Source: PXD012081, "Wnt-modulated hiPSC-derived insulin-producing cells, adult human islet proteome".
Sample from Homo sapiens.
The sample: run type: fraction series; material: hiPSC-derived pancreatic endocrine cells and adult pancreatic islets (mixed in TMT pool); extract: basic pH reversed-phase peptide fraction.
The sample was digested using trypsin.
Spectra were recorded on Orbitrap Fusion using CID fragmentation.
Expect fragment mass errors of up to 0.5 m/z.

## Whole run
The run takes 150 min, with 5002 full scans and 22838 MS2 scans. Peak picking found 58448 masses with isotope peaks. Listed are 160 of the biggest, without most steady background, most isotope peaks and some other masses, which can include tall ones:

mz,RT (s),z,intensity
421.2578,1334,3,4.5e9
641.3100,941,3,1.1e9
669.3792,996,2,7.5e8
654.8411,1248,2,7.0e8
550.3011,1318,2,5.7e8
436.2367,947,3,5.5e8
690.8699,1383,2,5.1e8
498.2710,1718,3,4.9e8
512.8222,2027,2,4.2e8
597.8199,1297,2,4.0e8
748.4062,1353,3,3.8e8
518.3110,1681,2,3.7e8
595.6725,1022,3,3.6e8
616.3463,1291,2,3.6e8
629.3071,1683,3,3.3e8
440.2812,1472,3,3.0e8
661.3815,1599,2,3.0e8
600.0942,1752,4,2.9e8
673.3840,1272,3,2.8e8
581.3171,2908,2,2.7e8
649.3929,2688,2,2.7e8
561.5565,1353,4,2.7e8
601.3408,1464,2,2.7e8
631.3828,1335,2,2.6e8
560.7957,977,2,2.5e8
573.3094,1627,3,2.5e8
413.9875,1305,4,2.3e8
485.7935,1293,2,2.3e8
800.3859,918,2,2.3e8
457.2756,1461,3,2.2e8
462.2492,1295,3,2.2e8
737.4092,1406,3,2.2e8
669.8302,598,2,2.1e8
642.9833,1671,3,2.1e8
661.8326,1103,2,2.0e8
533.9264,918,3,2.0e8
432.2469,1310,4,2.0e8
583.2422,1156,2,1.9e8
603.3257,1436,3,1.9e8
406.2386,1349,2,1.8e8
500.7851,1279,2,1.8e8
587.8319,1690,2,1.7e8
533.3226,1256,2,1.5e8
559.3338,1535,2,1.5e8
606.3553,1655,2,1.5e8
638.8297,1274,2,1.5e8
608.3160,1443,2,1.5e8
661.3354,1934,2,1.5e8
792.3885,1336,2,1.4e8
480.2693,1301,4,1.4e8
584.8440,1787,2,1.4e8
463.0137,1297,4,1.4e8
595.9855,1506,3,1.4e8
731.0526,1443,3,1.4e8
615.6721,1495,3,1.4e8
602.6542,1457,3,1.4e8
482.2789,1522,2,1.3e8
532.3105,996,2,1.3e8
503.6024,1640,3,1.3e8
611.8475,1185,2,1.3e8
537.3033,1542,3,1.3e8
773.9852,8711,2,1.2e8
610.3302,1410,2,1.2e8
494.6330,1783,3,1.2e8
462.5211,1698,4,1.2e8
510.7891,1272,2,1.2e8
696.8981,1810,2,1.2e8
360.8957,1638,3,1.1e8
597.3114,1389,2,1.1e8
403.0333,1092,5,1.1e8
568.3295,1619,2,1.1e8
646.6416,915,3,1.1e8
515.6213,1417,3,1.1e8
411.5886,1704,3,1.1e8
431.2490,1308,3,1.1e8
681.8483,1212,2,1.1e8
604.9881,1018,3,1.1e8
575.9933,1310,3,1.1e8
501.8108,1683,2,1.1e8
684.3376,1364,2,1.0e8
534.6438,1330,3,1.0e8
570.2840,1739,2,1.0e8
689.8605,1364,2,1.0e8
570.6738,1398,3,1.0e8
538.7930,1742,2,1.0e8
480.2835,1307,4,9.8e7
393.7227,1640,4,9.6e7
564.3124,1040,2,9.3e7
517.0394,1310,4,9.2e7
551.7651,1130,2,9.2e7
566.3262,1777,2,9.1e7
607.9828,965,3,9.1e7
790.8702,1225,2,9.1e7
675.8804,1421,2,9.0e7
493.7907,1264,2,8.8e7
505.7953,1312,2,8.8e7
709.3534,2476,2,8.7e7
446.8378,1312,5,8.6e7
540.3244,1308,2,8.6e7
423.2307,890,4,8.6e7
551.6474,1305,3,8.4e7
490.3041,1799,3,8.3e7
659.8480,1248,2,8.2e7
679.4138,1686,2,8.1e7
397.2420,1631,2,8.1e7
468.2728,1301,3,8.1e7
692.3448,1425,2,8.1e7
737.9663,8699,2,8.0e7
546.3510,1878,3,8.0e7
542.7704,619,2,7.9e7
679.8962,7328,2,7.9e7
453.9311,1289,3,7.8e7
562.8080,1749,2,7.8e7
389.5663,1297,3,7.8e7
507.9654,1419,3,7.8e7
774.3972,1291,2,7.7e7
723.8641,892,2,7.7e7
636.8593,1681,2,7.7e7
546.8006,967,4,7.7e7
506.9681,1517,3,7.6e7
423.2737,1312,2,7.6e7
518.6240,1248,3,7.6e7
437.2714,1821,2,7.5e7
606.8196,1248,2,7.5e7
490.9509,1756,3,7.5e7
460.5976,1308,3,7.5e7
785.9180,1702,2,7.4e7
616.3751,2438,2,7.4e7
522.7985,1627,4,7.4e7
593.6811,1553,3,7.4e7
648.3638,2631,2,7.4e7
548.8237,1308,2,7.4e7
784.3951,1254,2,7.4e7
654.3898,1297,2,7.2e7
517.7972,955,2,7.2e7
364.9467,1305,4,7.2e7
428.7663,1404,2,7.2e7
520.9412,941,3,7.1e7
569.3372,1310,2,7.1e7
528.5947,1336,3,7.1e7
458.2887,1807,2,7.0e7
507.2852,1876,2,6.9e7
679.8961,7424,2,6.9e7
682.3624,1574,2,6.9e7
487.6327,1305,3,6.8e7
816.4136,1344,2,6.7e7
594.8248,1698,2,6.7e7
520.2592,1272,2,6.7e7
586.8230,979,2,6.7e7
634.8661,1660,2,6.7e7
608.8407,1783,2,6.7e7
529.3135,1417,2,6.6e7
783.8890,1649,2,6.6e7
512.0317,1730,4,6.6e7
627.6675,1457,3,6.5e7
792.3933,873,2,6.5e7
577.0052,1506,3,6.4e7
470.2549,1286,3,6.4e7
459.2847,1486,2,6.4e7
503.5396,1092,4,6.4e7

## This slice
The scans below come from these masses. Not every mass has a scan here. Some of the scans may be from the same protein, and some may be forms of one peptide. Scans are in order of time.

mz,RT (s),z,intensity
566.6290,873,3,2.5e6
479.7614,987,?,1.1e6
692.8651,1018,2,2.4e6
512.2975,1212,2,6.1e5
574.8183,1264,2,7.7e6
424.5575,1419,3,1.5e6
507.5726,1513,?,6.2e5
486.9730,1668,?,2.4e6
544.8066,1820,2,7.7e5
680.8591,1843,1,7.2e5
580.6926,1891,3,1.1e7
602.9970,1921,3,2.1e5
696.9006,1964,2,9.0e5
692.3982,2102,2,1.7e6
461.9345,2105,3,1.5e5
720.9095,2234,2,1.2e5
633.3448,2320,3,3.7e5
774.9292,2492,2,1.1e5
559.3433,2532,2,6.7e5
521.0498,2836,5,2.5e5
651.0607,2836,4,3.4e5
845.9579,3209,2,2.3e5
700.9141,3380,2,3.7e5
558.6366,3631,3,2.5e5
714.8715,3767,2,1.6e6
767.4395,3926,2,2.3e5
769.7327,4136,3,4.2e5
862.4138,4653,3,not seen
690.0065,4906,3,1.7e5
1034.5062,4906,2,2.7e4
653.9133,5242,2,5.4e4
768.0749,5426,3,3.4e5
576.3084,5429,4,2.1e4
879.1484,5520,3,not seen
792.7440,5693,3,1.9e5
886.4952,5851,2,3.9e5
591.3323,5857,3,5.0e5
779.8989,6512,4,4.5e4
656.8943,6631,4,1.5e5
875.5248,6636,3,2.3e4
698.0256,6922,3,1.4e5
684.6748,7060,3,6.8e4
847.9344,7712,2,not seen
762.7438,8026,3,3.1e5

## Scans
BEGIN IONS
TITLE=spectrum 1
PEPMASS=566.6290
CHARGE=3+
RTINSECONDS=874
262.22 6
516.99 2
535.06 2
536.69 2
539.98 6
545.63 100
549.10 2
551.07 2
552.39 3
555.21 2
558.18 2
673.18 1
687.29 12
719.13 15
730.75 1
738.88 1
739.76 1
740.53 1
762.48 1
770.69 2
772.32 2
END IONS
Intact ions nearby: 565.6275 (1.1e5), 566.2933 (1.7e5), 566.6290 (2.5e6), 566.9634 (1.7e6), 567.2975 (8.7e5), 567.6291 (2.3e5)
Interpretation: [TMT6plex]-K[TMT6plex]M[Oxidation]ENC[Carbamidomethyl]LGESR (tentative, 60%)
Protein: LIM domain and actin-binding protein 1 (LIMA1, Q9UHB6), if the peptide is right
Annotated peaks:
ion	m/z
y2	262.22
b8++	719.13

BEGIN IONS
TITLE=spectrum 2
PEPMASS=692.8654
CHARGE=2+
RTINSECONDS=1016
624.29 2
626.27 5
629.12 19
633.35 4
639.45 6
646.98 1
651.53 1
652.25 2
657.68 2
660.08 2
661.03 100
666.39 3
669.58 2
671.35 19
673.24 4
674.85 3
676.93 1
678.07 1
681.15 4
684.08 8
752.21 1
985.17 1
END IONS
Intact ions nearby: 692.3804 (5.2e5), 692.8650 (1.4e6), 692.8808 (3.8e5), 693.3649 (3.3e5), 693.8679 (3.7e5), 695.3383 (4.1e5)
Interpretation: [TMT6plex]-M[Oxidation]IM[Oxidation]DQEK[TMT6plex] (tentative, 60%)
Protein: General transcription factor 3C polypeptide 1 (GTF3C1, Q12789), if the peptide is right
Annotated peaks:
ion	m/z
y3	633.35
precursor-H2O++	684.08

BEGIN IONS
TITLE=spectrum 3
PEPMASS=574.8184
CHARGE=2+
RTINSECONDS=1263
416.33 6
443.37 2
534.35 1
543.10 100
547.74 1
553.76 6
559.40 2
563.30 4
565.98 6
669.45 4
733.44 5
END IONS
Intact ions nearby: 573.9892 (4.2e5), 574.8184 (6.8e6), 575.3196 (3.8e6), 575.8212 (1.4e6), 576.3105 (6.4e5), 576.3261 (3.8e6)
Interpretation: [TMT6plex]-QIM[Oxidation]DQLR (tentative, 60%)
Protein: Mediator of RNA polymerase II transcription subunit 30 (MED30, Q96HR3), if the peptide is right
Annotated peaks:
ion	m/z
y3	416.33
a2	443.37
precursor-H2O++	565.98
b4	733.44

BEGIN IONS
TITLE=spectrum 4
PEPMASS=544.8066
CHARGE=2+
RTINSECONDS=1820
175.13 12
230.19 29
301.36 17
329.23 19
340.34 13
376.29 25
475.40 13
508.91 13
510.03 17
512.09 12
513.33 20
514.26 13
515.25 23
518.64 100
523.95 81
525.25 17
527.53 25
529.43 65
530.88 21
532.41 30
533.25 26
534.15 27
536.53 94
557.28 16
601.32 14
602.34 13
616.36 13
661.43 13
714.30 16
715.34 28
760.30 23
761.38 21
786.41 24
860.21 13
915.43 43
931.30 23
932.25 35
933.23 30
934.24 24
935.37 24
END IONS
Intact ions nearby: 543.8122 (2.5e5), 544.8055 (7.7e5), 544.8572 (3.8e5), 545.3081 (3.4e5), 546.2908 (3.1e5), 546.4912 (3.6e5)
Interpretation: [TMT6plex]-NAWLAER (doubtful, 35%); alternatively [TMT6plex]-VVEGWNR (doubtful, 35%)
Protein: 4'-phosphopantetheine phosphatase (PANK4, Q9NVE7), if the peptide is right
Annotated peaks under the best match:
ion	m/z
y1	175.13
b3	601.32
b4	714.30

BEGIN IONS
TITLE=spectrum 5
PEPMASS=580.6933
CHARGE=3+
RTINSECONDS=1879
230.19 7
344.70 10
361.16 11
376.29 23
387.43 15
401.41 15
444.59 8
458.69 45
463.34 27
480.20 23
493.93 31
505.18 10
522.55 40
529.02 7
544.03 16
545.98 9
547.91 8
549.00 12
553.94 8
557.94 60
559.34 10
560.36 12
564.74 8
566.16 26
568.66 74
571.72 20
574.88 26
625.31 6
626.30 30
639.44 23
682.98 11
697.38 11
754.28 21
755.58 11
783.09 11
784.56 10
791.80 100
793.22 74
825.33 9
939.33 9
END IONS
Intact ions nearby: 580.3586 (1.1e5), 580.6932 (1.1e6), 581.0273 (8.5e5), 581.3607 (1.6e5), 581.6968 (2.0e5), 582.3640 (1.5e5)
Interpretation: [TMT6plex]-K[TMT6plex]TLNAGAYSK[TMT6plex] (confident, 99%)
Protein: Palmitoyl-protein thioesterase 1 (PPT1, P50897)
Annotated peaks:
ion	m/z
b2++	344.70
y1	376.29
b3++	401.41
b4++	458.69
y2	463.34
b5++	493.93
b6++	522.55
b7-H2O++	549.00
b7++	557.94
a1	559.34
precursor-H2O+++	574.88
y3	626.30
b8++	639.44
b9++	682.98
y4	697.38
y5	754.28
b3-NH3	784.56
y6	825.33
y7	939.33

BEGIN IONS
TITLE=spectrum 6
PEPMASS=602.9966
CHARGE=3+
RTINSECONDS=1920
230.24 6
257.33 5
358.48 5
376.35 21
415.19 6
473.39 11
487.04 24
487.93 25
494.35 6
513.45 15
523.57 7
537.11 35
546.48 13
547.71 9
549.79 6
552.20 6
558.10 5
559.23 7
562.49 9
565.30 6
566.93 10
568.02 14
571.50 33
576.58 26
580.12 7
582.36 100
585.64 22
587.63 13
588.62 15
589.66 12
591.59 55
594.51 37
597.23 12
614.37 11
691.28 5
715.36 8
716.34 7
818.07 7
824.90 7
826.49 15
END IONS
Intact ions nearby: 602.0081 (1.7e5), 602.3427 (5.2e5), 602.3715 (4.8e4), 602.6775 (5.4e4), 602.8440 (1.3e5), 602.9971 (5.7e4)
Interpretation: [TMT6plex]-AFNESSNLTTHK[TMT6plex] (fairly confident, 90%)
Protein: Zinc finger protein 431 (ZNF431, Q8TF32) (or a close relative)
Annotated peaks:
ion	m/z
y2++	257.33
y1	376.35
y2	513.45
b3	562.49
b9-H2O++	588.62
y3	614.37
b4	691.28
y4	715.36

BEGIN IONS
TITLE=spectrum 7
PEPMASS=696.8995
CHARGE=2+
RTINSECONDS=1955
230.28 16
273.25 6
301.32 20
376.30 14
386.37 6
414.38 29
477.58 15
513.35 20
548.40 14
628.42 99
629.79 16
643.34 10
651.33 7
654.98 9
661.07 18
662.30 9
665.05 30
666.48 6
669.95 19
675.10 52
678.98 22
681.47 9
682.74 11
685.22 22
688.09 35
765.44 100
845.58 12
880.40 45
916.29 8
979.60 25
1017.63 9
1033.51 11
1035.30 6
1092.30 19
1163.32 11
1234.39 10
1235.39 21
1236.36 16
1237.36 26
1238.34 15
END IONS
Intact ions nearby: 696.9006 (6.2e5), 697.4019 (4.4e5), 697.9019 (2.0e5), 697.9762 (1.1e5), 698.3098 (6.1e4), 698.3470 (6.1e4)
Interpretation: [TMT6plex]-ALVDGC[Carbamidomethyl]ATK[TMT6plex] (confident, 99%)
Protein: Collagen alpha-1(V) chain (COL5A1, P20908)
Annotated peaks:
ion	m/z
a1	273.25
b1	301.32
y1	376.30
a2	386.37
b2	414.38
y2	477.58
b3	513.35
y3	548.40
b4	628.42
b5	685.22
precursor-H2O++	688.09
y5	765.44
b6	845.58
y6	880.40
b7	916.29
y7	979.60
b8	1017.63

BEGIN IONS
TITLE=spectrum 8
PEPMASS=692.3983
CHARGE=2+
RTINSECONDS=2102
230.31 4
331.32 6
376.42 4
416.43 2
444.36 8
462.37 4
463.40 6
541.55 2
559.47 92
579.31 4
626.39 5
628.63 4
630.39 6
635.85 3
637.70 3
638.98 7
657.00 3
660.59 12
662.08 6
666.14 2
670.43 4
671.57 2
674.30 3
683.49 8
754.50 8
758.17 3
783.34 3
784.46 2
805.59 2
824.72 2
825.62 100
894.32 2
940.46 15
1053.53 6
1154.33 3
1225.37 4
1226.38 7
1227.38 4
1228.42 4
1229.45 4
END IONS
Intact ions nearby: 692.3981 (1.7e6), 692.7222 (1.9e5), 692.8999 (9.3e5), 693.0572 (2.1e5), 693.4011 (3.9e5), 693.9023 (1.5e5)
Relative to scan 5, the neutral mass is about 356.28 Da lighter. Recurring here: that scan's y1, y2, y3, y5 and y6.
Interpretation: [TMT6plex]-TLN[Deamidated]AGAYSK[TMT6plex] (confident, 99%)
Protein: Palmitoyl-protein thioesterase 1 (PPT1, P50897)
Annotated peaks:
ion	m/z
b1	331.32
y1	376.42
a2	416.43
b2	444.36
y2	463.40
b3	559.47
y3	626.39
b4	630.39
b5-NH3	670.43
precursor-H2O++	683.49
y5	754.50
y6	825.62
y7	940.46

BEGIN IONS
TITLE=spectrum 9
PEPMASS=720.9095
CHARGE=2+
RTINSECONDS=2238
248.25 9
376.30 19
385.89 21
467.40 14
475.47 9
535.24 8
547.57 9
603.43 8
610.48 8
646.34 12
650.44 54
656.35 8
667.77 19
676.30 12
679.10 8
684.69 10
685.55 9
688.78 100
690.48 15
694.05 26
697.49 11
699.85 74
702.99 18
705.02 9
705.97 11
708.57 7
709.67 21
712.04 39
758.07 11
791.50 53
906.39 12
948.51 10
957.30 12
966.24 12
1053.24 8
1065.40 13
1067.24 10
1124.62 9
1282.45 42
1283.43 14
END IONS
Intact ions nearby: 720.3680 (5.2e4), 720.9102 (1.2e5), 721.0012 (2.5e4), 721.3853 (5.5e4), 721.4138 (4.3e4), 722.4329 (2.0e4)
Interpretation: unknown

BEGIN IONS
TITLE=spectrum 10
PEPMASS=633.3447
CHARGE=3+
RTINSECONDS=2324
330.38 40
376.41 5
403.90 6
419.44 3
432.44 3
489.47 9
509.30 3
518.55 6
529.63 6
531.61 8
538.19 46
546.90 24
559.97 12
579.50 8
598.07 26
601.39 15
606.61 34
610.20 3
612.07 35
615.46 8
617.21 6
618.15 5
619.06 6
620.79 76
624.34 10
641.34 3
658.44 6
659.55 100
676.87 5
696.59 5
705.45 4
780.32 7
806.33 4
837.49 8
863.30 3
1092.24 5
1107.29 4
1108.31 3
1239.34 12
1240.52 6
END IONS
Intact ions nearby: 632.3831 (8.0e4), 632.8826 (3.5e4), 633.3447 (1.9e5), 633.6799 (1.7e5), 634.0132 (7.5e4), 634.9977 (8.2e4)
Interpretation: [TMT6plex]-GPNGPQGPTGFP[Oxidation]GP[Oxidation]K[TMT6plex] (leaning, 75%)
Protein: Collagen alpha-1(V) chain (COL5A1, P20908), if the peptide is right
Annotated peaks:
ion	m/z
y4++	330.38
y1	376.41
y5++	403.90
b7++	419.44
y6++	432.44
y2	489.47
b9-H2O++	509.30
b9++	518.55
y8++	531.61
b10-H2O++ or b4-NH3	538.19
b10++	546.90
y9++	559.97
b11++	620.79
y4-H2O	641.34
y4	659.55
b12++	676.87
b13-H2O++	696.59
b13++	705.45
b6	780.32
b7	837.49

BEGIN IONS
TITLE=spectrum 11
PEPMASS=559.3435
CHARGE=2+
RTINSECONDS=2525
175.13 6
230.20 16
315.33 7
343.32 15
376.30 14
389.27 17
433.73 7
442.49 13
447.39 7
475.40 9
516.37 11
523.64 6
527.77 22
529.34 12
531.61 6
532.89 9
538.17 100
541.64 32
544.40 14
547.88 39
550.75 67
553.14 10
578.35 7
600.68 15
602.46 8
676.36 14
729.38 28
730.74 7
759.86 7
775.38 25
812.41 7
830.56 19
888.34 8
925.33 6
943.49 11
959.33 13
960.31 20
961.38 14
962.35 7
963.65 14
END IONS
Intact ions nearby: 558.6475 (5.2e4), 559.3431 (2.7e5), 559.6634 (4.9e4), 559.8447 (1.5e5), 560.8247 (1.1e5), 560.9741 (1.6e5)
Interpretation: [TMT6plex]-LVSAETLR (confident, 99%)
Protein: DNA polymerase subunit gamma-2 (POLG2, Q9UHN1)
Annotated peaks:
ion	m/z
y1	175.13
a1	315.33
b1	343.32
y3	389.27
b2	442.49
b3	529.34
precursor-H2O++	550.75
y6	676.36
b5	729.38
y7	775.38
b6-H2O	812.41
b6	830.56
b7	943.49

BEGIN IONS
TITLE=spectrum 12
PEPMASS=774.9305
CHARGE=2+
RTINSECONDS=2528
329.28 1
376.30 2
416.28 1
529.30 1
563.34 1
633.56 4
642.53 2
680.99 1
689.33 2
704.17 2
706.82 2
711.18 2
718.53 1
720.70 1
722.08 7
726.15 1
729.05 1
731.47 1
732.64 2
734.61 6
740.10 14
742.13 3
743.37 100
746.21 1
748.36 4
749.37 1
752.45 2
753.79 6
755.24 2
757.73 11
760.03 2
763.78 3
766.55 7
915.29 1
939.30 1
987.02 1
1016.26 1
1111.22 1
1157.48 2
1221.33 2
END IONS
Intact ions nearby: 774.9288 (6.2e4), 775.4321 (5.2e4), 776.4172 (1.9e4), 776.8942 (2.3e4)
Interpretation: [TMT6plex]-VYAM[Oxidation]YNSVK[TMT6plex] (leaning, 65%)
Protein: Fibronectin type III domain-containing protein 3B (FNDC3B, Q53EP0), if the peptide is right
Annotated peaks:
ion	m/z
y1	376.30

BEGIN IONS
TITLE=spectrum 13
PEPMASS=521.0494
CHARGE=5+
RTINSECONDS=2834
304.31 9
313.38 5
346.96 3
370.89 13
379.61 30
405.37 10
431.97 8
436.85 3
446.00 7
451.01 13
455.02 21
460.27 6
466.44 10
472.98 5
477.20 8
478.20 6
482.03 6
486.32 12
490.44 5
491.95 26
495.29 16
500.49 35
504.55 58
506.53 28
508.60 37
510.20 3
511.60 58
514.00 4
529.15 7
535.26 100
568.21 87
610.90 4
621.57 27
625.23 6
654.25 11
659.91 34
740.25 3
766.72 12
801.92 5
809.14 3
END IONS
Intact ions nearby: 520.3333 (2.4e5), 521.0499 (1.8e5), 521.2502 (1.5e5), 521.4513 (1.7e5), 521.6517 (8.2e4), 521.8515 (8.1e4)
Interpretation: [TMT6plex]-FTM[Oxidation]DC[Carbamidomethyl]VAPTIHVYEHHENR (confident, 99%)
Protein: ER membrane protein complex subunit 8 (EMC8, O43402)
Annotated peaks:
ion	m/z
b4++	370.89
b2-H2O	460.27
y12+++	511.60
y13+++	535.26
y14+++	568.21
y9++	610.90
y15+++	621.57
b3	625.23
y16+++	659.91
b4	740.25
y12++	766.72
y13++	801.92

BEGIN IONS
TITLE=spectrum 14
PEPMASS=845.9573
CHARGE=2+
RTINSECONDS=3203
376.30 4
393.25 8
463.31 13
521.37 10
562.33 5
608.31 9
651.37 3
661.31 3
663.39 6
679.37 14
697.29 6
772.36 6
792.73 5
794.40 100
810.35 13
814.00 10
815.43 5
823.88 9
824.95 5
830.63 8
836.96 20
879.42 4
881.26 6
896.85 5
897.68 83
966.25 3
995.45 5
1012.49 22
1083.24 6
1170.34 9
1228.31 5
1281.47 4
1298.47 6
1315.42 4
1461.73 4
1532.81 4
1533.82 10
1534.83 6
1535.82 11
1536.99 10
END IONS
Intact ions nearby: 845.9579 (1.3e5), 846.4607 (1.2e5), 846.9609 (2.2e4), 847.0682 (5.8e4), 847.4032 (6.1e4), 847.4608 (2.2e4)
Interpretation: [TMT6plex]-YQSAN[Deamidated]SFTVSK[TMT6plex] (confident, 99%)
Protein: Cysteine-rich secretory protein LCCL domain-containing 1 (CRISPLD1, Q9H336)
Annotated peaks:
ion	m/z
y1	376.30
b1	393.25
y2	463.31
b2	521.37
y3	562.33
b3	608.31
a4	651.37
b4-H2O	661.31
y4	663.39
b4	679.37
b5	794.40
y5	810.35
precursor-H2O++	836.96
y6-H2O	879.42
b6	881.26
y6	897.68
y7-NH3	995.45
y7	1012.49
y9	1170.34
b10	1315.42

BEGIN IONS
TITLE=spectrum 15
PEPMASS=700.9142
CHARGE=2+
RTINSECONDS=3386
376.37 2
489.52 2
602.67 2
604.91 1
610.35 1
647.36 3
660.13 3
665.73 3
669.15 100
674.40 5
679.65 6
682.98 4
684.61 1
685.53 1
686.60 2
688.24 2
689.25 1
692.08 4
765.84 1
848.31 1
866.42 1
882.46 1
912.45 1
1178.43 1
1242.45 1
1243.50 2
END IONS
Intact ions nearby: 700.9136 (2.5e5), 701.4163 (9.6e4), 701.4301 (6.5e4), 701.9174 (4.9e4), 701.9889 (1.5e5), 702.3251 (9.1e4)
Interpretation: [TMT6plex]-SM[Oxidation]ATYILK[TMT6plex] (fairly confident, 90%)
Protein: Mechanosensitive cation channel TMEM63A (TMEM63A, O94886)
Annotated peaks:
ion	m/z
y1	376.37
precursor-H2O++	692.08

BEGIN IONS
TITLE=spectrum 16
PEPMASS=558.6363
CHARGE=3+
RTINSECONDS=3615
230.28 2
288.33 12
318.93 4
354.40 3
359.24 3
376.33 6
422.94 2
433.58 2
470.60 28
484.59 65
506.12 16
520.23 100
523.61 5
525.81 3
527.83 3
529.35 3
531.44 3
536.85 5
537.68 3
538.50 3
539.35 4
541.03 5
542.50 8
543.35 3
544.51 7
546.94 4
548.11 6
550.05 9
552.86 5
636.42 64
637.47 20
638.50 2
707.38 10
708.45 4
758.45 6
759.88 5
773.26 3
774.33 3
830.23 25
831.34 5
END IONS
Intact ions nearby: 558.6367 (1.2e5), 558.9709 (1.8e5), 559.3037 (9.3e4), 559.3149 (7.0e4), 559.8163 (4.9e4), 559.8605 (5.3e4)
Interpretation: [TMT6plex]-GNWWGHAPYK[TMT6plex] (confident, 99%)
Protein: Cysteine-rich secretory protein LCCL domain-containing 1 (CRISPLD1, Q9H336)
Annotated peaks:
ion	m/z
y1-NH3	359.24
y1	376.33
y5++	422.94
b6++	484.59
b7++	520.23
y2	539.35
y7++	544.51
y3	636.42
y4	707.38
y4 iso1	708.45

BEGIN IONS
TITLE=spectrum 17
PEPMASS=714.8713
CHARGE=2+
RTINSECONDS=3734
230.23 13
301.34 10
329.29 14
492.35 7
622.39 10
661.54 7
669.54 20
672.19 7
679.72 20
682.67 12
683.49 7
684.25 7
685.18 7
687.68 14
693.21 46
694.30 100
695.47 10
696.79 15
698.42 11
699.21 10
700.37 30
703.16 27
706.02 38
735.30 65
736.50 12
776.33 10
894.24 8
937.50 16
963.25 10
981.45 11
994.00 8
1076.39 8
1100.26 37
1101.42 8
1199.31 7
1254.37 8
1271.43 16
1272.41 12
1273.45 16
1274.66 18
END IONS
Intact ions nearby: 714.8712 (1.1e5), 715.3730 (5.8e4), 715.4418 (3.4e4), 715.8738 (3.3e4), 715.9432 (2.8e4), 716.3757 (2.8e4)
Interpretation: [TMT6plex]-VYSDLSSIC[Carbamidomethyl]R (confident, 99%)
Protein: Cysteine-rich secretory protein LCCL domain-containing 1 (CRISPLD1, Q9H336)
Annotated peaks:
ion	m/z
a1	301.34
b1	329.29
b2	492.35
y5	622.39
b4	694.30
b4 iso1	695.47
precursor-H2O++	706.02
y6	735.30
b6	894.24
y8	937.50
b7	981.45
b8-H2O	1076.39
y9	1100.26
y9 iso1	1101.42
b9	1254.37

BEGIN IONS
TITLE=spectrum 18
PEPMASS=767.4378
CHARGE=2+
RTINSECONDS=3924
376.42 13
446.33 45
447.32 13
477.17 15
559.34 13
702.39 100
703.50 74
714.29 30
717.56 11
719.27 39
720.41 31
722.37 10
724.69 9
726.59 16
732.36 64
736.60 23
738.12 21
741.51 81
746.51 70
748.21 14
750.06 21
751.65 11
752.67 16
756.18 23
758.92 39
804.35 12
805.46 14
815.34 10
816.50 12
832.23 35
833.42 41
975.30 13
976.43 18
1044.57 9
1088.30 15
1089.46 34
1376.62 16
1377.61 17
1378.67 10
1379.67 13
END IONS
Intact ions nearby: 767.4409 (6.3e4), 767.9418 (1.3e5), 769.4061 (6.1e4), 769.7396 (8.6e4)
Interpretation: [TMT6plex]-TDIC[Carbamidomethyl]IPQTK[TMT6plex] (confident, 99%)
Protein: Calmegin (CLGN, O14967)
Annotated peaks:
ion	m/z
b2	446.33
b2 iso1	447.32
y2	477.17
b3	559.34
y4	702.39
b4	719.27
a5	804.35
y5	815.34
b5	832.23
y6	975.30
y7	1088.30

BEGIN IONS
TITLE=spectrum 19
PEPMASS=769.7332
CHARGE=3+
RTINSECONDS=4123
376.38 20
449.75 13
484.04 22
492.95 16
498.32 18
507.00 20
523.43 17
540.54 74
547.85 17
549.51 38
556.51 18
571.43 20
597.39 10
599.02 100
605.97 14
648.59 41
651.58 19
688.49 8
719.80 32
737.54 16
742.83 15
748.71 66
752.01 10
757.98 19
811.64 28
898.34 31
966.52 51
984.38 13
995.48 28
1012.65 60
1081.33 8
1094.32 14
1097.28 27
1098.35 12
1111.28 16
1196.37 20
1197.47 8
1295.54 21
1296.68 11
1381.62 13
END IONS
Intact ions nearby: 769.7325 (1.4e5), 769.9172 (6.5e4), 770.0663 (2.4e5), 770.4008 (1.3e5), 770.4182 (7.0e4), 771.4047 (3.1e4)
Interpretation: [TMT6plex]-NLNPNDSIVVNSC[Carbamidomethyl]QM[Oxidation]K[TMT6plex] (confident, 99%)
Protein: General transcription factor 3C polypeptide 1 (GTF3C1, Q12789)
Annotated peaks:
ion	m/z
y1	376.38
b7++	492.95
y6++	507.00
y2	523.43
b8-H2O++	540.54
b8++	549.51
y7++	556.51
b3	571.43
b9++	599.02
y8++	605.97
b10++	648.59
y3	651.58
b12++	748.71
y4 or y12-H2O++	811.64
y5	898.34
b15++	966.52
b7	984.38
y6-NH3	995.48
y6	1012.65

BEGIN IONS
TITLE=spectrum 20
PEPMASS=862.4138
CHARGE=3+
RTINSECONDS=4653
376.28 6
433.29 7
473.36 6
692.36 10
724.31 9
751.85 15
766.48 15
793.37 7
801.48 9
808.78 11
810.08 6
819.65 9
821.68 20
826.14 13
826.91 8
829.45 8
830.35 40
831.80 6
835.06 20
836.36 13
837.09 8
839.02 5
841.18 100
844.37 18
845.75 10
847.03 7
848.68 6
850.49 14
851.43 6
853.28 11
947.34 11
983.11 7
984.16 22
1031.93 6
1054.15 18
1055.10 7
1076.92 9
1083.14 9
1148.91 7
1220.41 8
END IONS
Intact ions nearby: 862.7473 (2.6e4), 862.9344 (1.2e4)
Interpretation: [TMT6plex]-FTMDC[Carbamidomethyl]VAPTIHVYEHHENR (confident, 99%)
Protein: ER membrane protein complex subunit 8 (EMC8, O43402)
Annotated peaks:
ion	m/z
y5	692.36
b4	724.31
b11++	751.85
y12++ or b17+++	766.48
b12++	801.48
b14++	947.34
b6	983.11
y7	984.16
b7 or y17++	1054.15
y8	1083.14
b17++	1148.91
y9	1220.41

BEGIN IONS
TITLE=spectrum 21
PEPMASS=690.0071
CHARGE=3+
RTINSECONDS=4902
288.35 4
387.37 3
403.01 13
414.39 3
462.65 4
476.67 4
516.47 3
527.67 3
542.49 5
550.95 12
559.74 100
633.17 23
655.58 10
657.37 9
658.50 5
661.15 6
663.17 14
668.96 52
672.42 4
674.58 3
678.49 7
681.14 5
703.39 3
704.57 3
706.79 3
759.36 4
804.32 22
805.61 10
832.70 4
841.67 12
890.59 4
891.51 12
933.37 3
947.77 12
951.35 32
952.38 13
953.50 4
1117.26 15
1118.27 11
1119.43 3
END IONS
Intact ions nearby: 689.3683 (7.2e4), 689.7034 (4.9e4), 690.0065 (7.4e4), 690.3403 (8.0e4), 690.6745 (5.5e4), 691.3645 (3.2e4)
Interpretation: [TMT6plex]-AIQDM[Oxidation]FPNM[Oxidation]DQEVIR (confident, 99%)
Protein: Toll-interacting protein (TOLLIP, Q9H0E2)
Annotated peaks:
ion	m/z
y3	387.37
b2	414.39
y9++	559.74
y10++	633.17
b9++	655.58
b4	657.37
b4 iso1	658.50
y6	759.36
b5	804.32
b12++	841.67
b6-H2O	933.37
b14++	947.77
b6	951.35
b6 iso1	952.38
y9	1117.26
y9 iso1	1118.27

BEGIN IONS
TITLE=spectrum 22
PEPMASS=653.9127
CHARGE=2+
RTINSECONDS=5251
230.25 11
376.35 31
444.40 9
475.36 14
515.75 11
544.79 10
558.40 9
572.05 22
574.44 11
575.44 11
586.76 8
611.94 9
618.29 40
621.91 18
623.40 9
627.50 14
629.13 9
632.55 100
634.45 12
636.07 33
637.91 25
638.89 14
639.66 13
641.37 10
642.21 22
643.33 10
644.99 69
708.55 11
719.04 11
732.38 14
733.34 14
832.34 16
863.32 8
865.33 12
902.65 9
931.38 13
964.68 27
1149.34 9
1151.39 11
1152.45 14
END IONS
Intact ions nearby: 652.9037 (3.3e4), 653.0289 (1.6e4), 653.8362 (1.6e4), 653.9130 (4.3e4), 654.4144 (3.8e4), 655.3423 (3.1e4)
Interpretation: [TMT6plex]-LTMASVVK[TMT6plex] (tentative, 45%); alternatively [TMT6plex]-LTMSAVVK[TMT6plex] (tentative, 40%)
Annotated peaks under the best match:
ion	m/z
y1	376.35
b2	444.40
y2	475.36
y3	574.44
precursor-H2O++	644.99
y5	732.38
b5	733.34
b6	832.34
y6	863.32
b7	931.38
y7	964.68

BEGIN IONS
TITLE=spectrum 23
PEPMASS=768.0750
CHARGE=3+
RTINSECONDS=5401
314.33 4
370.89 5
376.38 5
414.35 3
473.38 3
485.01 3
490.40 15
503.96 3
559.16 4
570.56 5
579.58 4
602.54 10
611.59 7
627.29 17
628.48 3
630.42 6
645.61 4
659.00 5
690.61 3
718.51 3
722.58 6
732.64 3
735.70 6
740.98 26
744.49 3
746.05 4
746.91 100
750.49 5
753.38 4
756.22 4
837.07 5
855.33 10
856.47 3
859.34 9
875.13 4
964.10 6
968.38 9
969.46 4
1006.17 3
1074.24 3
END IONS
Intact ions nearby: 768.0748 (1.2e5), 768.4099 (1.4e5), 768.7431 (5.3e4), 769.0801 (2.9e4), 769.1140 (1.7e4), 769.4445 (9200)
Interpretation: [TMT6plex]-AITDNDM[Oxidation]QSILDLHNK[TMT6plex] (confident, 99%)
Protein: Cysteine-rich secretory protein LCCL domain-containing 1 (CRISPLD1, Q9H336)
Annotated peaks:
ion	m/z
y1	376.38
b2	414.35
y2	490.40
y3	627.29
y3 iso1	628.48
b5	744.49
y12++	837.07
y5	855.33
y5 iso1	856.47
b6	859.34
b15++	964.10
y6	968.38
y6 iso1	969.46

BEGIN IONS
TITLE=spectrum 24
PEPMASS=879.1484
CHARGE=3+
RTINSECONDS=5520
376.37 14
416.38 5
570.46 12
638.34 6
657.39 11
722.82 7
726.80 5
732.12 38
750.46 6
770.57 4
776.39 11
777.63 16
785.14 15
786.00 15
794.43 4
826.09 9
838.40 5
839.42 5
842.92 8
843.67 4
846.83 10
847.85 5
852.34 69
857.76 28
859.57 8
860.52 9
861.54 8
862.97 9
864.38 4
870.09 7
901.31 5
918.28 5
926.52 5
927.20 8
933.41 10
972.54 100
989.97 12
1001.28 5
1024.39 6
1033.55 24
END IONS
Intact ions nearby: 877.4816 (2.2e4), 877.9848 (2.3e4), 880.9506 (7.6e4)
Interpretation: [TMT6plex]-EK[TMT6plex]DSPTPETFQM[Oxidation]LSPPK[TMT6plex] (confident, 99%)
Protein: Isoform 2 of Procollagen-lysine,2-oxoglutarate 5-dioxygenase 2 (PLOD2, O00469-2) (or a close relative)
Annotated peaks:
ion	m/z
y1	376.37
b3++	416.38
y3	570.46
y4	657.39
y5	770.57
y13++	859.57
b12++	933.41
b13++	989.97
b14++	1033.55

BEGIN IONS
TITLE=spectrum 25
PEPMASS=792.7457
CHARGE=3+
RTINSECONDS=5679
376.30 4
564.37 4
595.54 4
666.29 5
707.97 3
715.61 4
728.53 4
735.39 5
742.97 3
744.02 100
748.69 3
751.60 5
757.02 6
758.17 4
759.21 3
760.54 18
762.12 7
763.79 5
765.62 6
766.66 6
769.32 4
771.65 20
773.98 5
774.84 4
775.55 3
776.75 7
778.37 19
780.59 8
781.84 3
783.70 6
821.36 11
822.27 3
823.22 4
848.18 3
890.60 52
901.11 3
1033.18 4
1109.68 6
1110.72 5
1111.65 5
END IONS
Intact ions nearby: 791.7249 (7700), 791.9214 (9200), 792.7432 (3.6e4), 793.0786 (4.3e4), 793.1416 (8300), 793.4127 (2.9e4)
Interpretation: [TMT6plex]-C[Carbamidomethyl]WAQDPAERPDFGQIK[TMT6plex] (fairly confident, 90%)
Protein: Atrial natriuretic peptide receptor 2 (NPR2, P20594)
Annotated peaks:
ion	m/z
y1	376.30
y11++	744.02
b4	775.55
b11++	778.37
y5	821.36
y5 iso1	822.27
b5	890.60
y14++	901.11

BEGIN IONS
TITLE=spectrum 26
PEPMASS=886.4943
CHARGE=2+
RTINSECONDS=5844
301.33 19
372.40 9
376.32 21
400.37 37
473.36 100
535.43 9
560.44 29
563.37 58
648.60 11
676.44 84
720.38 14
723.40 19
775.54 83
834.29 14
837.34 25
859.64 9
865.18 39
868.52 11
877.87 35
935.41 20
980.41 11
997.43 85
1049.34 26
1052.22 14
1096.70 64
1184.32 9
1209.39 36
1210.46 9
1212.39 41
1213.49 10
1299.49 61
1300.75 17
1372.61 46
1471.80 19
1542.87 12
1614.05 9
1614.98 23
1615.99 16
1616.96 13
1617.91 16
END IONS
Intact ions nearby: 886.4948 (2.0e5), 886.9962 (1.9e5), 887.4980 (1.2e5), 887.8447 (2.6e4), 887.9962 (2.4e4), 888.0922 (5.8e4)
Interpretation: [TMT6plex]-AVYLVC[Carbamidomethyl]NYSPK[TMT6plex] (confident, 99%)
Protein: Cysteine-rich secretory protein LCCL domain-containing 1 (CRISPLD1, Q9H336)
Annotated peaks:
ion	m/z
b1	301.33
a2	372.40
y1	376.32
b2	400.37
y2	473.36
a3	535.43
y3	560.44
b3	563.37
a4	648.60
b4	676.44
y4	723.40
b5	775.54
y5	837.34
precursor-H2O++	877.87
b6	935.41
y6-NH3	980.41
y6	997.43
b7	1049.34
y7	1096.70
y8	1209.39
y8 iso1	1210.46
b8	1212.39
b8 iso1	1213.49
b9	1299.49
y9	1372.61
y10	1471.80

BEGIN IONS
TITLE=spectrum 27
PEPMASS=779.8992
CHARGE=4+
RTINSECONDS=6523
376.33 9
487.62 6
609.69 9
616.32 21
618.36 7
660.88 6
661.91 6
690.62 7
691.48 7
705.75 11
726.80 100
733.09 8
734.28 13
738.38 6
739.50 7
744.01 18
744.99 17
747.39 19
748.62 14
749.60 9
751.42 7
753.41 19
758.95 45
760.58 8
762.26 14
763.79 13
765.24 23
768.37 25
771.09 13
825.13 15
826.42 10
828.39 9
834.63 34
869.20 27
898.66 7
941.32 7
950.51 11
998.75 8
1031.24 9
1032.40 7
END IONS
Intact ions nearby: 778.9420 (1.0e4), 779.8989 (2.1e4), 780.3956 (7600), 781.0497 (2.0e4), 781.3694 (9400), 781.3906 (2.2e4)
Interpretation: [TMT6plex]-QQTTLTEWYSAQENSFK[TMT6plex]PESQR (fairly confident, 90%)
Protein: 3'-5' RNA helicase YTHDC2 (YTHDC2, Q9H6S0)
Annotated peaks:
ion	m/z
y6++	487.62
y5	616.32
b12-H2O++ or y12++	825.13
y13++	869.20
b13++	898.66
y14++	950.51

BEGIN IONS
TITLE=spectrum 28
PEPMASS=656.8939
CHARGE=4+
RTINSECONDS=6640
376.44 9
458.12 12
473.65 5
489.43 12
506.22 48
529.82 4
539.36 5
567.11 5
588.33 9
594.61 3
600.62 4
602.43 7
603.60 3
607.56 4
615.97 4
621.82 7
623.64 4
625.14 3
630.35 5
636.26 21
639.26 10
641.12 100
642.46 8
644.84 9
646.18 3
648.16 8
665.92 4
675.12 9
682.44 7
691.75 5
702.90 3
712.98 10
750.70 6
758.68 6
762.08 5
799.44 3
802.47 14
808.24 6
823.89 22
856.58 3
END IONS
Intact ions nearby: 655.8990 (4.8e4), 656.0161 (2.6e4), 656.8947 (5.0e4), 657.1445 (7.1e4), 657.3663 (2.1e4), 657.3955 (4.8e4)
Interpretation: [TMT6plex]-LK[TMT6plex]VDK[TMT6plex]EDVM[Oxidation]TC[Carbamidomethyl]LIK[TMT6plex] (confident, 99%)
Protein: 4'-phosphopantetheine phosphatase (PANK4, Q9NVE7)
Annotated peaks:
ion	m/z
y1	376.44
b4++	458.12
y2	489.43
b7+++ or y6++	506.22
b9+++	588.33
y3	602.43
y3 iso1	603.60
b11+++	675.12
b12+++	712.98
b7++	758.68
b8++	808.24

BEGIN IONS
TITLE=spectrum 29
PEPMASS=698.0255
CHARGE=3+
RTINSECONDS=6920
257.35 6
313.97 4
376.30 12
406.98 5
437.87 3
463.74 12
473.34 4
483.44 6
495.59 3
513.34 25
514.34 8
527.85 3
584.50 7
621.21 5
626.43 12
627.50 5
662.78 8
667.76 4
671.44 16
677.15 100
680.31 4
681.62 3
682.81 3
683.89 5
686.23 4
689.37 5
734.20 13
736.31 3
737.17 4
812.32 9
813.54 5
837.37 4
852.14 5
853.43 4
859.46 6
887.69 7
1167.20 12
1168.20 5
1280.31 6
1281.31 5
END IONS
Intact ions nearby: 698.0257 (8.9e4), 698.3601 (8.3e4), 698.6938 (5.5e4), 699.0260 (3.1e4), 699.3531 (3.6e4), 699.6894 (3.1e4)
Interpretation: [TMT6plex]-EM[Oxidation]DAC[Carbamidomethyl]LSDIWLHK[TMT6plex] (confident, 99%)
Protein: 3'-5' RNA helicase YTHDC2 (YTHDC2, Q9H6S0)
Annotated peaks:
ion	m/z
y1	376.30
y5++	463.74
y2	513.34
y2 iso1	514.34
b3	621.21
y3	626.43
y3 iso1	627.50
b10++	734.20
y10++	736.31
y4	812.32
b5	852.14
b8	1167.20
b8 iso1	1168.20
b9	1280.31
b9 iso1	1281.31

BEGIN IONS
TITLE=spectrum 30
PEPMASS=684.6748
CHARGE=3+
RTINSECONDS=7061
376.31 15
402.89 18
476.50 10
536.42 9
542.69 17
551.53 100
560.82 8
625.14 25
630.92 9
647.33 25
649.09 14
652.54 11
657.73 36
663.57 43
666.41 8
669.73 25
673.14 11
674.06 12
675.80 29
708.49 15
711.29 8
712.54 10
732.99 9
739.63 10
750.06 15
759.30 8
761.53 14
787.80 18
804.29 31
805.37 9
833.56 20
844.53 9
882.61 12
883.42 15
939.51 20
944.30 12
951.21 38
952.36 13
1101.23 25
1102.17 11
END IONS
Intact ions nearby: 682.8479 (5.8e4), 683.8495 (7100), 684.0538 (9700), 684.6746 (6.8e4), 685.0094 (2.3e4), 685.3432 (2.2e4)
Relative to scan 21, the neutral mass is about 16.00 Da lighter. The peaks in common include scan 21's b5, b6 and y6. Moved by the same mass, divided by the ion's charge: scan 21's b9++ to 647.33, b12++ to 833.56, b14++ to 939.51, y9++ to 551.53, y10++ to 625.14.
Interpretation: [TMT6plex]-AIQDM[Oxidation]FPNMDQEVIR (fairly confident, 90%)
Protein: Toll-interacting protein (TOLLIP, Q9H0E2)
Annotated peaks:
ion	m/z
y9++	551.53
y10++	625.14
b9++	647.33
y6	759.30
b5	804.29
b5 iso1	805.37
b12++	833.56
b14++	939.51
b6	951.21
b6 iso1	952.36

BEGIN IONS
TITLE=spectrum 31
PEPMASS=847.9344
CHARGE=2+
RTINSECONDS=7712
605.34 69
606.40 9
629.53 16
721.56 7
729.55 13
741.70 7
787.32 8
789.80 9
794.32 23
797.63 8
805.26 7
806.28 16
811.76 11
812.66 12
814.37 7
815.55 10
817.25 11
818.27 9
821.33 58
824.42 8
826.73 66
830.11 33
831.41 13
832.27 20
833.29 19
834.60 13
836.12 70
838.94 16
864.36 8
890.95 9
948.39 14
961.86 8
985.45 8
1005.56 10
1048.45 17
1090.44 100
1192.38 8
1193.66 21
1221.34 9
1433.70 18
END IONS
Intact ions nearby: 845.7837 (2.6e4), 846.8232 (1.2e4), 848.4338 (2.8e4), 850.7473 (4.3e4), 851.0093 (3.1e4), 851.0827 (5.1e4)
Interpretation: [TMT6plex]-LFDPEYLNPDSR (fairly confident, 90%)
Protein: SANT and BTB domain regulator of class switch recombination (SANBR, Q6NSI8)
Annotated peaks:
ion	m/z
b3	605.34
b3 iso1	606.40
b5-NH3	814.37
b5	831.41
precursor-H2O++	838.94
y7	864.36
y9	1090.44
a8	1193.66
b10	1433.70

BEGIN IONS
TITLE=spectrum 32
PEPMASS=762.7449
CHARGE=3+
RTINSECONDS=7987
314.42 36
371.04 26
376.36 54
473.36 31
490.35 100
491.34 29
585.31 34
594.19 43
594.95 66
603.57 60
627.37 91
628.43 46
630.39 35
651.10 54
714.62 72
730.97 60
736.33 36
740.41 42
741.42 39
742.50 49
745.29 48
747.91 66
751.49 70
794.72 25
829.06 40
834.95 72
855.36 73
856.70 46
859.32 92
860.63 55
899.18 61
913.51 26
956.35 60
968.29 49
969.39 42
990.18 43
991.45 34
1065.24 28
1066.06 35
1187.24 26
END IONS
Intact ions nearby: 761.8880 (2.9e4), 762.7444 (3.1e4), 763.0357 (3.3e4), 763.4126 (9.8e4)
Against scan 23, this peptide measures about 15.99 Da lighter. The peaks in common include that scan's b6, y1, y2, y3, y5 and y6. Moved by the same mass, divided by the ion's charge: scan 23's b15++ to 956.35, y12++ to 829.06.
Interpretation: [TMT6plex]-AITDNDMQSILDLHNK[TMT6plex] (confident, 99%)
Protein: Cysteine-rich secretory protein LCCL domain-containing 1 (CRISPLD1, Q9H336)
Annotated peaks:
ion	m/z
y4++	371.04
y1	376.36
y2	490.35
y2 iso1	491.34
y8++	585.31
b9++	603.57
y3	627.37
y3 iso1	628.43
b4	630.39
y10++	714.62
y4	740.41
y12++	829.06
y5	855.36
b6	859.32
b14++	899.18
b15++	956.35
y6	968.29

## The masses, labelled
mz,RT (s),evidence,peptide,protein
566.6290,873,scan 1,[TMT6plex]-K[TMT6plex]M[Oxidation]ENC[Carbamidomethyl]LGESR (uncertain),"LIMA1, if the peptide is right"
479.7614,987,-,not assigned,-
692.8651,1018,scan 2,[TMT6plex]-M[Oxidation]IM[Oxidation]DQEK[TMT6plex] (uncertain),"GTF3C1, if the peptide is right"
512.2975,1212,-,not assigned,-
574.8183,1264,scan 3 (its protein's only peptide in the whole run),[TMT6plex]-QIM[Oxidation]DQLR (uncertain),"MED30, if the peptide is right (rests on one peptide)"
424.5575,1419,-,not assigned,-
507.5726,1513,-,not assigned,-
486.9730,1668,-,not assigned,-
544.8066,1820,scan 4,[TMT6plex]-NAWLAER (only a guess),"PANK4, if the peptide is right"
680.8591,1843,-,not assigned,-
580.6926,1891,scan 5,[TMT6plex]-K[TMT6plex]TLNAGAYSK[TMT6plex],PPT1
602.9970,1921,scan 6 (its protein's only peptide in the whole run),[TMT6plex]-AFNESSNLTTHK[TMT6plex],ZNF431 (or a close relative) (rests on one peptide)
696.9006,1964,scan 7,[TMT6plex]-ALVDGC[Carbamidomethyl]ATK[TMT6plex],COL5A1
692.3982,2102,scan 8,[TMT6plex]-TLN[Deamidated]AGAYSK[TMT6plex],PPT1
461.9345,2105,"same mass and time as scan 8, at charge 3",[TMT6plex]-TLN[Deamidated]AGAYSK[TMT6plex],PPT1
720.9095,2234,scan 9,not assigned,-
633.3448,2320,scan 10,[TMT6plex]-GPNGPQGPTGFP[Oxidation]GP[Oxidation]K[TMT6plex] (uncertain),"COL5A1, if the peptide is right"
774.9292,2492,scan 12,[TMT6plex]-VYAM[Oxidation]YNSVK[TMT6plex] (uncertain),"FNDC3B, if the peptide is right"
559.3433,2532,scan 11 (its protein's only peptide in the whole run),[TMT6plex]-LVSAETLR,POLG2 (rests on one peptide)
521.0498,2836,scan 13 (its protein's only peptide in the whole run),[TMT6plex]-FTM[Oxidation]DC[Carbamidomethyl]VAPTIHVYEHHENR,EMC8 (rests on one peptide)
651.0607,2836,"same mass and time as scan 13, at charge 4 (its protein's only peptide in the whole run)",[TMT6plex]-FTM[Oxidation]DC[Carbamidomethyl]VAPTIHVYEHHENR,EMC8 (rests on one peptide)
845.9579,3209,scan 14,[TMT6plex]-YQSAN[Deamidated]SFTVSK[TMT6plex],CRISPLD1
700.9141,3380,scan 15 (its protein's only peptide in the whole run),[TMT6plex]-SM[Oxidation]ATYILK[TMT6plex],TMEM63A (rests on one peptide)
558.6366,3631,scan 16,[TMT6plex]-GNWWGHAPYK[TMT6plex],CRISPLD1
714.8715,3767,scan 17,[TMT6plex]-VYSDLSSIC[Carbamidomethyl]R,CRISPLD1
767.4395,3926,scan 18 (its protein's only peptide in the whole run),[TMT6plex]-TDIC[Carbamidomethyl]IPQTK[TMT6plex],CLGN (rests on one peptide)
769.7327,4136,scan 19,[TMT6plex]-NLNPNDSIVVNSC[Carbamidomethyl]QM[Oxidation]K[TMT6plex],GTF3C1
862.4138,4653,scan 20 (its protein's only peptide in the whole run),[TMT6plex]-FTMDC[Carbamidomethyl]VAPTIHVYEHHENR,EMC8 (rests on one peptide)
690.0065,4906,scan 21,[TMT6plex]-AIQDM[Oxidation]FPNM[Oxidation]DQEVIR,TOLLIP
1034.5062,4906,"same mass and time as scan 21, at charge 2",[TMT6plex]-AIQDM[Oxidation]FPNM[Oxidation]DQEVIR,TOLLIP
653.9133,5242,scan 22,[TMT6plex]-LTMASVVK[TMT6plex] (only a guess),-
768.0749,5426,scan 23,[TMT6plex]-AITDNDM[Oxidation]QSILDLHNK[TMT6plex],CRISPLD1
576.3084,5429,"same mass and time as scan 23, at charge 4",[TMT6plex]-AITDNDM[Oxidation]QSILDLHNK[TMT6plex],CRISPLD1
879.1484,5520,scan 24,[TMT6plex]-EK[TMT6plex]DSPTPETFQM[Oxidation]LSPPK[TMT6plex],PLOD2 (or a close relative)
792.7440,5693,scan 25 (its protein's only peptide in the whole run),[TMT6plex]-C[Carbamidomethyl]WAQDPAERPDFGQIK[TMT6plex],NPR2 (rests on one peptide)
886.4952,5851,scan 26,[TMT6plex]-AVYLVC[Carbamidomethyl]NYSPK[TMT6plex],CRISPLD1
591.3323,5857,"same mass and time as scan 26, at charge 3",[TMT6plex]-AVYLVC[Carbamidomethyl]NYSPK[TMT6plex],CRISPLD1
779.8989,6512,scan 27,[TMT6plex]-QQTTLTEWYSAQENSFK[TMT6plex]PESQR,YTHDC2
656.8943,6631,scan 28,[TMT6plex]-LK[TMT6plex]VDK[TMT6plex]EDVM[Oxidation]TC[Carbamidomethyl]LIK[TMT6plex],PANK4
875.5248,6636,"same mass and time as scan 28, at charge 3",[TMT6plex]-LK[TMT6plex]VDK[TMT6plex]EDVM[Oxidation]TC[Carbamidomethyl]LIK[TMT6plex],PANK4
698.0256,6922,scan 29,[TMT6plex]-EM[Oxidation]DAC[Carbamidomethyl]LSDIWLHK[TMT6plex],YTHDC2
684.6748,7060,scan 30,[TMT6plex]-AIQDM[Oxidation]FPNMDQEVIR,TOLLIP
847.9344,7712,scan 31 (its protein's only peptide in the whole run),[TMT6plex]-LFDPEYLNPDSR,SANBR (rests on one peptide)
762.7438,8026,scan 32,[TMT6plex]-AITDNDMQSILDLHNK[TMT6plex],CRISPLD1

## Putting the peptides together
- Scans 5 and 8: 2 peptides of Palmitoyl-protein thioesterase 1 (PPT1, P50897). These scans cover residues 165-174 of its 306 residues.
- Scans 14, 16, 17, 23, 26 and 32: 5 peptides of Cysteine-rich secretory protein LCCL domain-containing 1 (CRISPLD1, Q9H336). These scans cover residues 56-71, 199-219, 378-388 and 437-446 of its 500 residues.
- Scans 27 and 29: 2 peptides of 3'-5' RNA helicase YTHDC2 (YTHDC2, Q9H6S0). These scans cover residues 407-428 and 468-480 of its 1430 residues.